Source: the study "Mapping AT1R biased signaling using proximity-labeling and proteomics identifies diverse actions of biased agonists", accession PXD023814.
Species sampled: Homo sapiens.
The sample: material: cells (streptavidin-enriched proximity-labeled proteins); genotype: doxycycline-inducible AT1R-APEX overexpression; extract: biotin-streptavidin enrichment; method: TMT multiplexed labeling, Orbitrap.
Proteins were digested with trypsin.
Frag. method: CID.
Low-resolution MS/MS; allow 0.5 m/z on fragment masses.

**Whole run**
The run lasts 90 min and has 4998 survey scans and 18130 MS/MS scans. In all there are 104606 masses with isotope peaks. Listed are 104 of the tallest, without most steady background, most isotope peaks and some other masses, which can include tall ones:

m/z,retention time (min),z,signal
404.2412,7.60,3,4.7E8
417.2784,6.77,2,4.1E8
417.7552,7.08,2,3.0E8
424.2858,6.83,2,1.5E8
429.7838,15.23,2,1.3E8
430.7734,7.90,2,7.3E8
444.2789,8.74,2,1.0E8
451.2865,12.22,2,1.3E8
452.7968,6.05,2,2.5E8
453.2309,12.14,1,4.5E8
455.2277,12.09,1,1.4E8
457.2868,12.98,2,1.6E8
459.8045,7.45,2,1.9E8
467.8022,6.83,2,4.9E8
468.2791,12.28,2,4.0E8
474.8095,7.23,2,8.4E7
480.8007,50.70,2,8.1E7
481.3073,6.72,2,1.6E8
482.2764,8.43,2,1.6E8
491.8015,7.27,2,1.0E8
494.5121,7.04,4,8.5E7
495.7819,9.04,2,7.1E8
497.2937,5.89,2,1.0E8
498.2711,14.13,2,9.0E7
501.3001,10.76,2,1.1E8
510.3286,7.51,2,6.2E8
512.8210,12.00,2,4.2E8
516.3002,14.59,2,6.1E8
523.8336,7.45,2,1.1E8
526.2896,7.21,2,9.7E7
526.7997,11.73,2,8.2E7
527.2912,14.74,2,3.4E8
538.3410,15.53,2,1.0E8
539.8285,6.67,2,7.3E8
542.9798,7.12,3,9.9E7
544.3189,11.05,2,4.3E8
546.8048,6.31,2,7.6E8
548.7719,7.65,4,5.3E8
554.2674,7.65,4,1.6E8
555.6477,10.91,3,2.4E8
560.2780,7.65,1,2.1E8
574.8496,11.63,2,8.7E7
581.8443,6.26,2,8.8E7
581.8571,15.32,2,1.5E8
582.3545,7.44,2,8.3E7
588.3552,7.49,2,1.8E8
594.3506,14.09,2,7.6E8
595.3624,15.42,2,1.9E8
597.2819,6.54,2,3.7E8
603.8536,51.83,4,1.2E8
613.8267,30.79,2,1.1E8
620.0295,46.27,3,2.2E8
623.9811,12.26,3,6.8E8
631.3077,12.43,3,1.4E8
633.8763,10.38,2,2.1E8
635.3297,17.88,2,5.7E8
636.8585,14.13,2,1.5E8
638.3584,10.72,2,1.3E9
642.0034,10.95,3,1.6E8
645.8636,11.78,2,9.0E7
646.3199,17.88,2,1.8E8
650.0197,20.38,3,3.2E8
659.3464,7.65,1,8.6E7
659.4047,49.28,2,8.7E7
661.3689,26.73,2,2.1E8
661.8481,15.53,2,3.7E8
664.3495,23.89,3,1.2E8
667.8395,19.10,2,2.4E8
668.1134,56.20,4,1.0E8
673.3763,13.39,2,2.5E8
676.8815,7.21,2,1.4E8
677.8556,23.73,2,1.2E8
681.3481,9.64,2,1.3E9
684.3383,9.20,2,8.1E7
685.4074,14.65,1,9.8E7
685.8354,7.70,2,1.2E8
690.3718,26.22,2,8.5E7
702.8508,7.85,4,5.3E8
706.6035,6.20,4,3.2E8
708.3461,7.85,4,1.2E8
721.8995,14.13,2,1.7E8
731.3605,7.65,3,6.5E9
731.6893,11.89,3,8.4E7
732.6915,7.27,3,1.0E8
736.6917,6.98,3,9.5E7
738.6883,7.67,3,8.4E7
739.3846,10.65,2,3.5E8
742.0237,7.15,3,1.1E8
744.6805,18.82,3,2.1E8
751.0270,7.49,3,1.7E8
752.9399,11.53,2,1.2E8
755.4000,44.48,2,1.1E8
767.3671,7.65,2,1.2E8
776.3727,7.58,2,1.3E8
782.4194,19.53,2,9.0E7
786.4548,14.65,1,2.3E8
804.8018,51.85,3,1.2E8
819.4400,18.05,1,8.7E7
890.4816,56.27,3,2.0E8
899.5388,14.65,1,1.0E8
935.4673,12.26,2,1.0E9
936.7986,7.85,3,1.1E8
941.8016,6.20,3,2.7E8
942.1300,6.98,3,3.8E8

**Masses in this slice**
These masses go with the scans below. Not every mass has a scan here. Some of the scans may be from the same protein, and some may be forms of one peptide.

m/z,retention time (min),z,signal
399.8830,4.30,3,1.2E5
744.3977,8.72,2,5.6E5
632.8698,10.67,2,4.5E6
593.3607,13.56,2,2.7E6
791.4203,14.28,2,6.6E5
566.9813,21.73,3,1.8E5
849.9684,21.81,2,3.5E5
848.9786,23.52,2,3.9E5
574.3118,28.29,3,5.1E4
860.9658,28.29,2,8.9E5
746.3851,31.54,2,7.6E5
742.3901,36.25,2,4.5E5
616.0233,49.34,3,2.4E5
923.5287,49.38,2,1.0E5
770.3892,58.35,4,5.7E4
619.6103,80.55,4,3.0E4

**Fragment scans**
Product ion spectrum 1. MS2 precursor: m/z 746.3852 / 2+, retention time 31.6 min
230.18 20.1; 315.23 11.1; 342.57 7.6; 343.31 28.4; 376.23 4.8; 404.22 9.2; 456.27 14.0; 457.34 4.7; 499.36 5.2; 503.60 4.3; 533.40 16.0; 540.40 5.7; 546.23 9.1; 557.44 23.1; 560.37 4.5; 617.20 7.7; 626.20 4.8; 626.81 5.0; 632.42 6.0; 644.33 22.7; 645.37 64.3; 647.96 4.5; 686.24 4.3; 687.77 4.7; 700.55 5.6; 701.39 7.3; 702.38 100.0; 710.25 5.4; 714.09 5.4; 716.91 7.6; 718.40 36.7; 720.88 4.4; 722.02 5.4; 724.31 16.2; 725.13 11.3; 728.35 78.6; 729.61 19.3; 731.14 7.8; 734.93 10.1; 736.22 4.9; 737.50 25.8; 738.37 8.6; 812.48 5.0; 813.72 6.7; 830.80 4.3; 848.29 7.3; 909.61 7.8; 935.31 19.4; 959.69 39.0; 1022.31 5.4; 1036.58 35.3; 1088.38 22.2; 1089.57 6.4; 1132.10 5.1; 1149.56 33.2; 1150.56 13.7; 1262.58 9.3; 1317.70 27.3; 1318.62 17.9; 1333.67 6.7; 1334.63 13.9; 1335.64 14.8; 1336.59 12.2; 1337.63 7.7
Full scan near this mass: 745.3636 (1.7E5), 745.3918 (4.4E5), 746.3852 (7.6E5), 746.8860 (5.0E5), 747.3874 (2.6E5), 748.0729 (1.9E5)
Proposed peptide: (+229.16)-ILTSWEENDR [firm, 99%]
Protein: Serine/threonine-protein phosphatase 6 regulatory subunit 1 (PPP6R1, Q9UPN7)
Matched peaks:
a1 315.23
b1 343.31
y3 404.22
b2 456.27
b2 isotope 457.34
y4 533.40
b3 557.44
b4 or y5-18 644.33
y5-17 645.37
p-18^2+ 737.50
b5-18 812.48
y6 848.29
y7 935.31
b6 959.69
y8 1036.58
b7 1088.38
b7 isotope 1089.57
y9 1149.56
y9 isotope 1150.56
b9 1317.70
b9 isotope 1318.62

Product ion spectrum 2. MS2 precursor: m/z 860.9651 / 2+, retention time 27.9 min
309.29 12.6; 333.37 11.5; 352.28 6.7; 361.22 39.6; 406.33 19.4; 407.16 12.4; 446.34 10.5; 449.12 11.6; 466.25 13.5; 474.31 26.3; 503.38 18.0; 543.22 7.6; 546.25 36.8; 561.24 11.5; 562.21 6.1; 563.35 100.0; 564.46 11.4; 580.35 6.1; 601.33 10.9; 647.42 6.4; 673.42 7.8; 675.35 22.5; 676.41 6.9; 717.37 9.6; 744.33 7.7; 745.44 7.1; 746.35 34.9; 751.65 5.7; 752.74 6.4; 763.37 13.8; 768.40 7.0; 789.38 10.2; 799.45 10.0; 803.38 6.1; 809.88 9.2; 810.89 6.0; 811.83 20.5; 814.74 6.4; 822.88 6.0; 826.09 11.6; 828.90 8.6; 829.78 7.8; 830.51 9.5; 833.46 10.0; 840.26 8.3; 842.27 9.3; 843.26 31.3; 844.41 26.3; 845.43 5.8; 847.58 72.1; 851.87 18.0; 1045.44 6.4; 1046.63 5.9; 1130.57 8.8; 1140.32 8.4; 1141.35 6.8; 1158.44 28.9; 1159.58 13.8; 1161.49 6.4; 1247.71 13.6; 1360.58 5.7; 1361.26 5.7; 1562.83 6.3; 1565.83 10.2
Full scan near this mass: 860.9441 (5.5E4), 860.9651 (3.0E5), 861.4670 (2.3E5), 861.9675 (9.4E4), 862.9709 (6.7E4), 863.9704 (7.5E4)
Proposed peptide: (+229.16)-MISNADPSIPPPPR [firm, 99%]
Protein: Epidermal growth factor receptor kinase substrate 8 (EPS8, Q12929)
Matched peaks:
y3-17 352.28
b1 361.22
a2 446.34
y4 466.25
b2 474.31
b3-18 543.22
y5-17 546.25
b3 561.24
y5 563.35
y5 isotope 564.46
a4 647.42
b4 675.35
y6 676.41
b5 746.35
y7 763.37
a6 833.46
b6-18 843.26
p-18^2+ 851.87
b8 1045.44
a9 1130.57
b9 1158.44
b9 isotope 1159.58
y12 1247.71
y13 1360.58

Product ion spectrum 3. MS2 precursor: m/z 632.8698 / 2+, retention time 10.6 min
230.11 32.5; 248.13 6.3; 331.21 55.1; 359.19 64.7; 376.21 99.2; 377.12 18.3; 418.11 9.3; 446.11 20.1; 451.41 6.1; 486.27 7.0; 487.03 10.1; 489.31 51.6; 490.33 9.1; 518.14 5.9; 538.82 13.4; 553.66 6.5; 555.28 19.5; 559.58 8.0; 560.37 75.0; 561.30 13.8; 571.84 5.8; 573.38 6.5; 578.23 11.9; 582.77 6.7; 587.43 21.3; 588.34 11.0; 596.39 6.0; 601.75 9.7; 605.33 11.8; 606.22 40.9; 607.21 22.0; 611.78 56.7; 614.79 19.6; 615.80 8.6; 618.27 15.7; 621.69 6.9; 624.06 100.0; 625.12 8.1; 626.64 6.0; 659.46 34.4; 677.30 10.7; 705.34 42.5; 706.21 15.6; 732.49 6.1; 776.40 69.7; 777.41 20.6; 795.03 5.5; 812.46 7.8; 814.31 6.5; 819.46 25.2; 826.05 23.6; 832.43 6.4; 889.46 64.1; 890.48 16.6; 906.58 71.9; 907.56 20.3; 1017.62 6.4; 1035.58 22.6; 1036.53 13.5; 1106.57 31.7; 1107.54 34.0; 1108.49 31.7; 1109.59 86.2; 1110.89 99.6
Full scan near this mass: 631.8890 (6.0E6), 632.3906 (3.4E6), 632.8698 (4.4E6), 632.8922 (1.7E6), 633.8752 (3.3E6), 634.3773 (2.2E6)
Proposed peptide: (+229.16)-ESC(+57.02)VAIK(+229.16) [firm, 99%]
Protein: Ephrin type-B receptor 4 (EPHB4, P54760)
Matched peaks:
a1 331.21
b1 359.19
y1 376.21
y1 isotope 377.12
a2 418.11
b2 446.11
y2 489.31
y2 isotope 490.33
y3 560.37
y3 isotope 561.30
a3 578.23
b3 606.22
p-18^2+ 624.06
y4 659.46
a4 677.30
b4 705.34
b4 isotope 706.21
b5 776.40
b5 isotope 777.41
y5 819.46
b6 889.46
b6 isotope 890.48
y6 906.58
y6 isotope 907.56

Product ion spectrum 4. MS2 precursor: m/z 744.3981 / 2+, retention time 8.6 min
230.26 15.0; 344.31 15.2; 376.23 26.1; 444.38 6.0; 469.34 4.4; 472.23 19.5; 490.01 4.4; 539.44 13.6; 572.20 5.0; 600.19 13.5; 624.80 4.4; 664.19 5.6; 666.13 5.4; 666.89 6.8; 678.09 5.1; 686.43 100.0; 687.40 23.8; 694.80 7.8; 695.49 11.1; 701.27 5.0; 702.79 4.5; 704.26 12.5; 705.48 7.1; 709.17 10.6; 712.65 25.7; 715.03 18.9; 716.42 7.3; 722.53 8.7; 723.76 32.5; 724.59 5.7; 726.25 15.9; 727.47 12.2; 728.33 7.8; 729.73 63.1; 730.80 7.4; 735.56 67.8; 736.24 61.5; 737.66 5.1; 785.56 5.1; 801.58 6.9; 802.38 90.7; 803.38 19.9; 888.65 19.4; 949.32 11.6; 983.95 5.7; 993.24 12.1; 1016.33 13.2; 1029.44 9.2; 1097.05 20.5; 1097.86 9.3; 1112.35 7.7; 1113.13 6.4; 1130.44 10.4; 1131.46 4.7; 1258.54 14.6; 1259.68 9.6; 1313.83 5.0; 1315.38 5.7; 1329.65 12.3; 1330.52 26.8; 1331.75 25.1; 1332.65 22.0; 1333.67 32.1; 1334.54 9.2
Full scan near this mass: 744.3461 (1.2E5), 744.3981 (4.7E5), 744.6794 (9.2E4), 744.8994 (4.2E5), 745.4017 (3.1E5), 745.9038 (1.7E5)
Proposed peptide: (+229.16)-NQQSDFYK(+229.16) [firm, 99%]
Protein: Metalloreductase STEAP2 (STEAP2, Q8NFT2)
Matched peaks:
b1 344.31
y1 376.23
a2 444.38
b2 472.23
y2 539.44
a3 572.20
b3 600.19
y3 686.43
p-18^2+ 735.56
p-17^2+ 736.24
b5-17 785.56
y4 801.58
b5 802.38
b5 isotope 803.38
y5 888.65
b6 949.32
y6 1016.33
b7 1112.35

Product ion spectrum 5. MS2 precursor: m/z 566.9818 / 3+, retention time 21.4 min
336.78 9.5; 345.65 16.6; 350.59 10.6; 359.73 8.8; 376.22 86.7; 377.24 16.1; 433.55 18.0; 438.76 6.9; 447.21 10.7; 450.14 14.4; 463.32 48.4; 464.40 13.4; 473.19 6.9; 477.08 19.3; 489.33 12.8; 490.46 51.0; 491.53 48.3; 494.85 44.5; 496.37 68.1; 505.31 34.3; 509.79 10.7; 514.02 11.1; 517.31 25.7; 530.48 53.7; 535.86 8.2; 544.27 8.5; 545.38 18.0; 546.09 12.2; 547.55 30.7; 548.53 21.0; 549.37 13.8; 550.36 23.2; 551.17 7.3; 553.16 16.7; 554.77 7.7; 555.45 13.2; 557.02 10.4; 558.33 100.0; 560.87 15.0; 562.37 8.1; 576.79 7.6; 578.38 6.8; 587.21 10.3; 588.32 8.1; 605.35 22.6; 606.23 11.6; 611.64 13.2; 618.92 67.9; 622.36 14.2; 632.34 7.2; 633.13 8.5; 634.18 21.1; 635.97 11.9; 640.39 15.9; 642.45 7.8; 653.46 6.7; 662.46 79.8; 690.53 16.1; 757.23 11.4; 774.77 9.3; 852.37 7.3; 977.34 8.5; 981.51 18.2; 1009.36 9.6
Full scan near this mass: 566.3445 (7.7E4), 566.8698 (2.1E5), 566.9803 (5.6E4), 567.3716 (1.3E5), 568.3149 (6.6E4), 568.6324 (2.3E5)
Proposed peptide: (+229.16)-TLSTGYEIDGGK(+229.16) [firm, 99%]
Protein: DmX-like protein 1 (DMXL1, Q9Y485)
Matched peaks:
y1 376.22
y1 isotope 377.24
y3-17 473.19
y3 490.46
y4 605.35
y4 isotope 606.23
b4 632.34
b10^2+ 634.18
b11-18^2+ 653.46
b11^2+ 662.46
b6 852.37
b7 981.51

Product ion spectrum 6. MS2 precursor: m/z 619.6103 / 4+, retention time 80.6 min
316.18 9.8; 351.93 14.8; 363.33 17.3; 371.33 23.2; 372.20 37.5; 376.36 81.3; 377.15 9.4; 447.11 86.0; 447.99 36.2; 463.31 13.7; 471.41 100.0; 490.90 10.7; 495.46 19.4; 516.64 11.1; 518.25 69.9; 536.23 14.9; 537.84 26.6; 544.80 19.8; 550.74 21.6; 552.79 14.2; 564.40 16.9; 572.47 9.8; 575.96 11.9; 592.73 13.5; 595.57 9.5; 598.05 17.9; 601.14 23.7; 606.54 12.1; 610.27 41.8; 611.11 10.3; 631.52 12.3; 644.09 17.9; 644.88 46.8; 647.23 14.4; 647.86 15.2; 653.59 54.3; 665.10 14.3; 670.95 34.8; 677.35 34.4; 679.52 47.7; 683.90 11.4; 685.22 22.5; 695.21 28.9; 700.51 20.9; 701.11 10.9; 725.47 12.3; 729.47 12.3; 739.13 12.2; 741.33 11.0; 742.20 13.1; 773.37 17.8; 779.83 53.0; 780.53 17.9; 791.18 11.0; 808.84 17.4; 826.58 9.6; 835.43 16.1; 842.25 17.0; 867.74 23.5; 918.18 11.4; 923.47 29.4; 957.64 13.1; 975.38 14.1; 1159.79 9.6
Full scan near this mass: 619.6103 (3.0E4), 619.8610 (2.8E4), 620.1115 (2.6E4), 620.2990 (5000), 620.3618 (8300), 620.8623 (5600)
Proposed peptide: (+229.16)-AVQLTQAMDTSTVGVLLAAK(+229.16) [good, 90%]
Protein: Protein transport protein Sec31A (SEC31A, O94979)
Matched peaks:
y4^2+ 316.18
a2 372.20
y1 376.36
y2 447.11
b7^2+ 471.41
y3 518.25
y4 631.52
y11^2+ or b10^2+ 644.88
b11-18^2+ 679.52
b12^2+ 739.13
b5 742.20
y15^2+ 867.74
y16^2+ 918.18
b7-18 or b16^2+ 923.47

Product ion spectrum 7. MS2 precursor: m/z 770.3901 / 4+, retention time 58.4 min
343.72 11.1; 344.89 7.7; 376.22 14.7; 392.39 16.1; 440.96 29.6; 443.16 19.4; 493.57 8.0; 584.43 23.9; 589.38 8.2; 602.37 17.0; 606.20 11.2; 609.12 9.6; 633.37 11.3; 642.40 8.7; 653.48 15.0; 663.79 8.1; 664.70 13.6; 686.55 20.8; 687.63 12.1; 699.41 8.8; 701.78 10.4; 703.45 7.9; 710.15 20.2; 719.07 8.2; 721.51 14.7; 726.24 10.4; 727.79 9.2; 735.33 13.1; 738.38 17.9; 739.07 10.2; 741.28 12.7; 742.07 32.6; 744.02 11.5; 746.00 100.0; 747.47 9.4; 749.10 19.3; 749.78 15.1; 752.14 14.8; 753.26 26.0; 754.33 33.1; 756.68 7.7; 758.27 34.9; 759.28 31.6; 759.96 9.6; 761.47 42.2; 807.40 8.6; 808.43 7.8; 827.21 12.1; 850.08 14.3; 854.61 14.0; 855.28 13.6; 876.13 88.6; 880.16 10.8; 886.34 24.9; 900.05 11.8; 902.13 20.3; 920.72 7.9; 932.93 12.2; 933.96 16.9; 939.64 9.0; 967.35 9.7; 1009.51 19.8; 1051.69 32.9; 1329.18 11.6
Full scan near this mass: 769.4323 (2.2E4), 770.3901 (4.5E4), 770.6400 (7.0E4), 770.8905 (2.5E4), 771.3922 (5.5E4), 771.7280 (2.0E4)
Proposed peptide: (+229.16)-NVPPGLDEYNPFSDSRT(+79.97)PPPGGVK(+229.16) [fair, 65%]; alternatively (+229.16)-NVPPGLDEYNPFSDS(+79.97)RTPPPGGVK(+229.16) [speculative, 15%]; alternatively (+229.16)-NVPPGLDEYNPFS(+79.97)DSRTPPPGGVK(+229.16) [speculative, 10%]
The site of the modification is ambiguous.
Protein: Secretory carrier-associated membrane protein 1 (SCAMP1, O15126)
Matched peaks (best match):
y1 376.22
y6^2+ 392.39
y7^2+ 440.96
y4 589.38
y5 686.55
y5 isotope 687.63
p-98^4+ 746.00
y12^2+ 754.33
y18^3+ 758.27
b6 807.40
y14-98^2+ or y13^2+ 827.21
y14^2+ 876.13
y15^2+ 932.93
b16^2+ 1009.51
b8 1051.69

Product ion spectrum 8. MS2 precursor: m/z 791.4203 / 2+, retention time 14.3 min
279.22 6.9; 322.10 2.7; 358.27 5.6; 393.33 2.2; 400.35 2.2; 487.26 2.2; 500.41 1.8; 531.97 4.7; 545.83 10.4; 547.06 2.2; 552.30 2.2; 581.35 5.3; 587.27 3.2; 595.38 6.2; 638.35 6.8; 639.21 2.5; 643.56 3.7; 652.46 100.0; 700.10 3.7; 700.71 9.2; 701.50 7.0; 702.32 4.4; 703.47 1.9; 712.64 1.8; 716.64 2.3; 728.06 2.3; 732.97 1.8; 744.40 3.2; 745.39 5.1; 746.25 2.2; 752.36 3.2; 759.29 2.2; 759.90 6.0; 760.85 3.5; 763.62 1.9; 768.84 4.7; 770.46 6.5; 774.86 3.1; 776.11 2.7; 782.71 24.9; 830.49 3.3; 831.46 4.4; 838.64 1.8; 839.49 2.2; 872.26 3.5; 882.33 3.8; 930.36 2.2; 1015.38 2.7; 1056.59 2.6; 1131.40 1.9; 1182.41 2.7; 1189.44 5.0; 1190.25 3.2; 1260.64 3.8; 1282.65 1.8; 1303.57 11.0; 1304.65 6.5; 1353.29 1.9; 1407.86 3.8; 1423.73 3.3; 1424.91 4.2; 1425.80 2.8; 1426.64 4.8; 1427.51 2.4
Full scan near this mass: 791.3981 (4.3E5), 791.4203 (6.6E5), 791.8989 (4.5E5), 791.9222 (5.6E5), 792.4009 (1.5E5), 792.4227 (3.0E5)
Proposed peptide: (+229.16)-K(+229.16)DEVC(+57.02)VNPY [firm, 99%]
Protein: Mothers against decapentaplegic homolog 3 (SMAD3, P84022) (or a close relative)
Matched peaks:
y2 279.22
b5^2+ 545.83
b1 587.27
y5 or b7^2+ 652.46
b8^2+ 700.71
b3 831.46
b4 930.36
b6 1189.44
b6 isotope 1190.25
b7 1303.57
b7 isotope 1304.65

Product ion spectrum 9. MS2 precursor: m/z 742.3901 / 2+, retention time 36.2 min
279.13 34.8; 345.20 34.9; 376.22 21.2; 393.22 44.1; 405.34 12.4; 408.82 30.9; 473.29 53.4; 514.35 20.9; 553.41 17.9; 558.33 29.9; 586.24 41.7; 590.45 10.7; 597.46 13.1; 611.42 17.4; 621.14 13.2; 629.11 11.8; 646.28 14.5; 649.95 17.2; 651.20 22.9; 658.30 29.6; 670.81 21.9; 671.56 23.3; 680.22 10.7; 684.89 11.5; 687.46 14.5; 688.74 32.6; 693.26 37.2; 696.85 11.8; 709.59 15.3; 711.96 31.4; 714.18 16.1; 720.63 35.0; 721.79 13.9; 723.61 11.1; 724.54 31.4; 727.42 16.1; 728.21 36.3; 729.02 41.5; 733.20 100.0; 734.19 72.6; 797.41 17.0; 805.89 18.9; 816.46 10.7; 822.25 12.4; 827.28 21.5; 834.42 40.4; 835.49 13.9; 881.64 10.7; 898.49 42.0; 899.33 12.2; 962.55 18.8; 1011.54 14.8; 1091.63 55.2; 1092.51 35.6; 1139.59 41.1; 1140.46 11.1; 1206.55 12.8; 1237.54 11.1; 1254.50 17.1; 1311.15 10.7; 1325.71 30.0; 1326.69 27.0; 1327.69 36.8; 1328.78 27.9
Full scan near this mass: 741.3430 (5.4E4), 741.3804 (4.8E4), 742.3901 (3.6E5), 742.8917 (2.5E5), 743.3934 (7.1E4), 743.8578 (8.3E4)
Proposed peptide: (+229.16)-DGAITFQEFAR [firm, 99%]
Protein: Ras and EF-hand domain-containing protein (RASEF, Q8IZ41)
Matched peaks:
b1 345.20
y3-17 376.22
y3 393.22
b3 473.29
a4 558.33
b4 586.24
b5 687.46
p-18^2+ 733.20
y6 797.41
b6-18 816.46
b6 834.42
b6 isotope 835.49
y7 898.49
y7 isotope 899.33
b7 962.55
y8 1011.54
b8 1091.63
b8 isotope 1092.51
y10 1139.59
y10 isotope 1140.46

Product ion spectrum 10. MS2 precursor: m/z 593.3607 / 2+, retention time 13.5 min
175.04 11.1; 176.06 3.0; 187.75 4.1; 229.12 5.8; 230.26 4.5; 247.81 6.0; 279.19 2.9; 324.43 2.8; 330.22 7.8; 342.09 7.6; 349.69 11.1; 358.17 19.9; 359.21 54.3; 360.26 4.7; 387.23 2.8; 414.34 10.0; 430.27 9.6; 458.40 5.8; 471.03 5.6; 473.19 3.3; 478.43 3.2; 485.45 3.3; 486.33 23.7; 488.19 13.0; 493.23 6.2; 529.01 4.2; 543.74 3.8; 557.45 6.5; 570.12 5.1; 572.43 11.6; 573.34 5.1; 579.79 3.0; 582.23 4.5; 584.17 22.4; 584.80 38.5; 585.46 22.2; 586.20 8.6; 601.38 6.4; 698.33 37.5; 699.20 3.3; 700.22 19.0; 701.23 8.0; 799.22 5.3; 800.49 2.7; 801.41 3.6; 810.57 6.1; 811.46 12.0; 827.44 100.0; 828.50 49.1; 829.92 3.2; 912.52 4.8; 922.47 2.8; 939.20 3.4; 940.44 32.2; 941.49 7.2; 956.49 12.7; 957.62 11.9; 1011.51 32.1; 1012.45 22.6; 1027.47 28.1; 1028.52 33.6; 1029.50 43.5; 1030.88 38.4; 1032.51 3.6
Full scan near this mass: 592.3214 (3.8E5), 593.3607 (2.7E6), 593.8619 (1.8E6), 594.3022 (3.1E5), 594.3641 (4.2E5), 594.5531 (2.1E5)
Proposed peptide: (+229.16)-QQVIELAR [firm, 99%]
Protein: Metalloreductase STEAP2 (STEAP2, Q8NFT2)
Matched peaks:
y1 175.04
y2-17 229.12
a1 330.22
b1 358.17
y3 359.21
y3 isotope 360.26
b2 486.33
y4 488.19
p-18^2+ 584.17
y5 601.38
b4 698.33
b4 isotope 699.20
y7-17 811.46
b5 827.44
a6 912.52
b6-18 922.47
b6 940.44
b6 isotope 941.49
b7 1011.51
b7 isotope 1012.45

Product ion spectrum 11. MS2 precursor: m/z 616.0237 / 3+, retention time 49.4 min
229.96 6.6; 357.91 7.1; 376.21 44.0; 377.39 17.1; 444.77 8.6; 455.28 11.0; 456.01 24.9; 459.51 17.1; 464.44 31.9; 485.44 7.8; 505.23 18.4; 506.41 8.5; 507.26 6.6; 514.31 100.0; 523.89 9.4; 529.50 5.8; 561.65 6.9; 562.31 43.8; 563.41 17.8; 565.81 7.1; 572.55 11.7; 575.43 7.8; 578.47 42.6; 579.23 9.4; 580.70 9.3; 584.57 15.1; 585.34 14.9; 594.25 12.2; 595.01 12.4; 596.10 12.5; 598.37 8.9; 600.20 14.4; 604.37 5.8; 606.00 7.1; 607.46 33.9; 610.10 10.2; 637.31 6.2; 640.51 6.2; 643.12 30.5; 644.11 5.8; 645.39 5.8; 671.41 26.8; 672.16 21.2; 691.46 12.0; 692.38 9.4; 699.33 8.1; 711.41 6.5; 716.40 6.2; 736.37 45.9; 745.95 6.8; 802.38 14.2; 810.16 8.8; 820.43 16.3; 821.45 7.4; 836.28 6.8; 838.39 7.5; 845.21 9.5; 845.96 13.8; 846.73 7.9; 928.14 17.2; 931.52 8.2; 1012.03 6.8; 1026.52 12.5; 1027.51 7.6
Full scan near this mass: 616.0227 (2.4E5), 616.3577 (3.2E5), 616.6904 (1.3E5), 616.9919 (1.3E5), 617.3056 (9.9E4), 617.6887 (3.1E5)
Proposed peptide: (+229.16)-TLPVSSLVEEGEK(+229.16) [firm, 99%]
Protein: DmX-like protein 1 (DMXL1, Q9Y485)
Matched peaks:
y1 376.21
b7-18^2+ 455.28
b7^2+ 464.44
y2 505.23
b8^2+ 514.31
y3 562.31
y3 isotope 563.41
b9^2+ 578.47
p-18^3+ 610.10
b4 640.51
b10^2+ 643.12
b11^2+ 671.41
y4 691.46
b12^2+ 736.37
y5-18 802.38
y5 820.43
y5 isotope 821.45
b8 1026.52
b8 isotope 1027.51

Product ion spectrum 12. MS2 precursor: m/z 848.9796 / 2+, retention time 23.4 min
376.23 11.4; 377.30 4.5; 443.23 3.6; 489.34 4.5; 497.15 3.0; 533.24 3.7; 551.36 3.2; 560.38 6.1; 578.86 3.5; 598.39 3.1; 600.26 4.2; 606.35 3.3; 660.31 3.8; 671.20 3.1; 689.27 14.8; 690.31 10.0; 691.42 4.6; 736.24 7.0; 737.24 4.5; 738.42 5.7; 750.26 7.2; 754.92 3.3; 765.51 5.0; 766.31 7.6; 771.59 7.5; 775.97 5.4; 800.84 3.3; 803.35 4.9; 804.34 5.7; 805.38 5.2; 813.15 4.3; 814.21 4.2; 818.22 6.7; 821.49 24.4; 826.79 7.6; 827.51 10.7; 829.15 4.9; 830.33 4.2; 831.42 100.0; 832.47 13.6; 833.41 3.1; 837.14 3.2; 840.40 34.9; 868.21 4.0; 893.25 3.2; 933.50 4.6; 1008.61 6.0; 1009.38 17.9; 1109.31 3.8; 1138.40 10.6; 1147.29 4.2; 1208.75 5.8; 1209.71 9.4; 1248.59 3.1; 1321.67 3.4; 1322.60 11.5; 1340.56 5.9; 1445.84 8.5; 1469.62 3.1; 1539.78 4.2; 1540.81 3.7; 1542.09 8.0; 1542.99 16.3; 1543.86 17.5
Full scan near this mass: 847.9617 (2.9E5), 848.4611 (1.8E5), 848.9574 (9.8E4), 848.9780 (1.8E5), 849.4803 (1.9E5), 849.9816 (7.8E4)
Proposed peptide: (+229.16)-GYTTLQDEAIK(+229.16) [firm, 99%]
Protein: Unconventional myosin-X (MYO10, Q9HD67)
Matched peaks:
y1 376.23
y2 489.34
b3-18 533.24
b3 551.36
y3 560.38
y4 689.27
b5 765.51
y5 804.34
p-18^2+ 840.40
b7 1008.61
b9 1208.75
b10 1321.67

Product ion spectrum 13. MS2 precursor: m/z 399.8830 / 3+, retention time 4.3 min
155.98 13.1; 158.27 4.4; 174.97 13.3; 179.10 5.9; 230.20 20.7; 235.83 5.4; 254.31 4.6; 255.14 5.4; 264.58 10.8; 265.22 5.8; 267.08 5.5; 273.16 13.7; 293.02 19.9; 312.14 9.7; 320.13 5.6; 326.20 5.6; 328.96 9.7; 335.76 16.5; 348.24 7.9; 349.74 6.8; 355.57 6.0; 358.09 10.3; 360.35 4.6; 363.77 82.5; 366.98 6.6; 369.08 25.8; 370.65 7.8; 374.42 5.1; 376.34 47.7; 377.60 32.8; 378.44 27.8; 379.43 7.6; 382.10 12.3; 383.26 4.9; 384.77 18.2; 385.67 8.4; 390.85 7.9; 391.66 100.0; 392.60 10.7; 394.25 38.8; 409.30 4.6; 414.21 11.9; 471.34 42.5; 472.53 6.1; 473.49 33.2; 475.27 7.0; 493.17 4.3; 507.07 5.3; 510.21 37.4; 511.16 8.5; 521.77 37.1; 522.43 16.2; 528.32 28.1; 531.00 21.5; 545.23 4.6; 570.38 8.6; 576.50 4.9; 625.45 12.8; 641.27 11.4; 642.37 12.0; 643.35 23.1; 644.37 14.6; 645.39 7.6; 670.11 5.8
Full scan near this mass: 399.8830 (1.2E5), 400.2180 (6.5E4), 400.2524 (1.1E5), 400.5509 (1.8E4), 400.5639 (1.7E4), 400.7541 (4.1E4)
Proposed peptide: (+229.16)-ALGGC(+57.02)TRPH [firm, 99%]
Protein: tRNA (34-2'-O)-methyltransferase regulator WDR6 (WDR6, Q9NNW5)
Matched peaks:
y1 155.98
b4^2+ 264.58
a1 273.16
y5^2+ or b5-18^2+ 335.76
p-18^3+ 394.25
y3 409.30
b2 414.21
b3 471.34
b3 isotope 472.53
b7^2+ 473.49
y4 510.21
y4 isotope 511.16
b8^2+ 521.77
b4 528.32

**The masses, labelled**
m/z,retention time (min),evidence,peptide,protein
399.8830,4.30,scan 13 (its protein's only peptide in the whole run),(+229.16)-ALGGC(+57.02)TRPH,WDR6 (rests on one peptide)
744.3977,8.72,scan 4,(+229.16)-NQQSDFYK(+229.16),STEAP2
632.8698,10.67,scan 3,(+229.16)-ESC(+57.02)VAIK(+229.16),EPHB4
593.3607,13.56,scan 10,(+229.16)-QQVIELAR,STEAP2
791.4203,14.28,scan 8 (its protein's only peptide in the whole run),(+229.16)-K(+229.16)DEVC(+57.02)VNPY,SMAD3 (or a close relative) (rests on one peptide)
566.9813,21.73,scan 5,(+229.16)-TLSTGYEIDGGK(+229.16),DMXL1
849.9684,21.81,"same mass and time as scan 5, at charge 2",(+229.16)-TLSTGYEIDGGK(+229.16),DMXL1
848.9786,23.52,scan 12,(+229.16)-GYTTLQDEAIK(+229.16),MYO10
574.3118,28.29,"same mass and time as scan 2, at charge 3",(+229.16)-MISNADPSIPPPPR,EPS8
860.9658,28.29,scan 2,(+229.16)-MISNADPSIPPPPR,EPS8
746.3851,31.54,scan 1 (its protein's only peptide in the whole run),(+229.16)-ILTSWEENDR,PPP6R1 (rests on one peptide)
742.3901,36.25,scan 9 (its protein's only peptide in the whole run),(+229.16)-DGAITFQEFAR,RASEF (rests on one peptide)
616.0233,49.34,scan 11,(+229.16)-TLPVSSLVEEGEK(+229.16),DMXL1
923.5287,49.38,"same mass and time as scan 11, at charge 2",(+229.16)-TLPVSSLVEEGEK(+229.16),DMXL1
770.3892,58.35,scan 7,(+229.16)-NVPPGLDEYNPFSDSRT(+79.97)PPPGGVK(+229.16) (site uncertain),SCAMP1
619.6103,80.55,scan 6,(+229.16)-AVQLTQAMDTSTVGVLLAAK(+229.16),SEC31A

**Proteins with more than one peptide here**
- Scans 4 and 10: 2 peptides of Metalloreductase STEAP2 (STEAP2, Q8NFT2). These scans cover residues 176-183 and 242-249 of its 490 residues.
- Scans 5 and 11: 2 peptides of DmX-like protein 1 (DMXL1, Q9Y485). These scans cover residues 2043-2054 and 2376-2388 of its 3027 residues.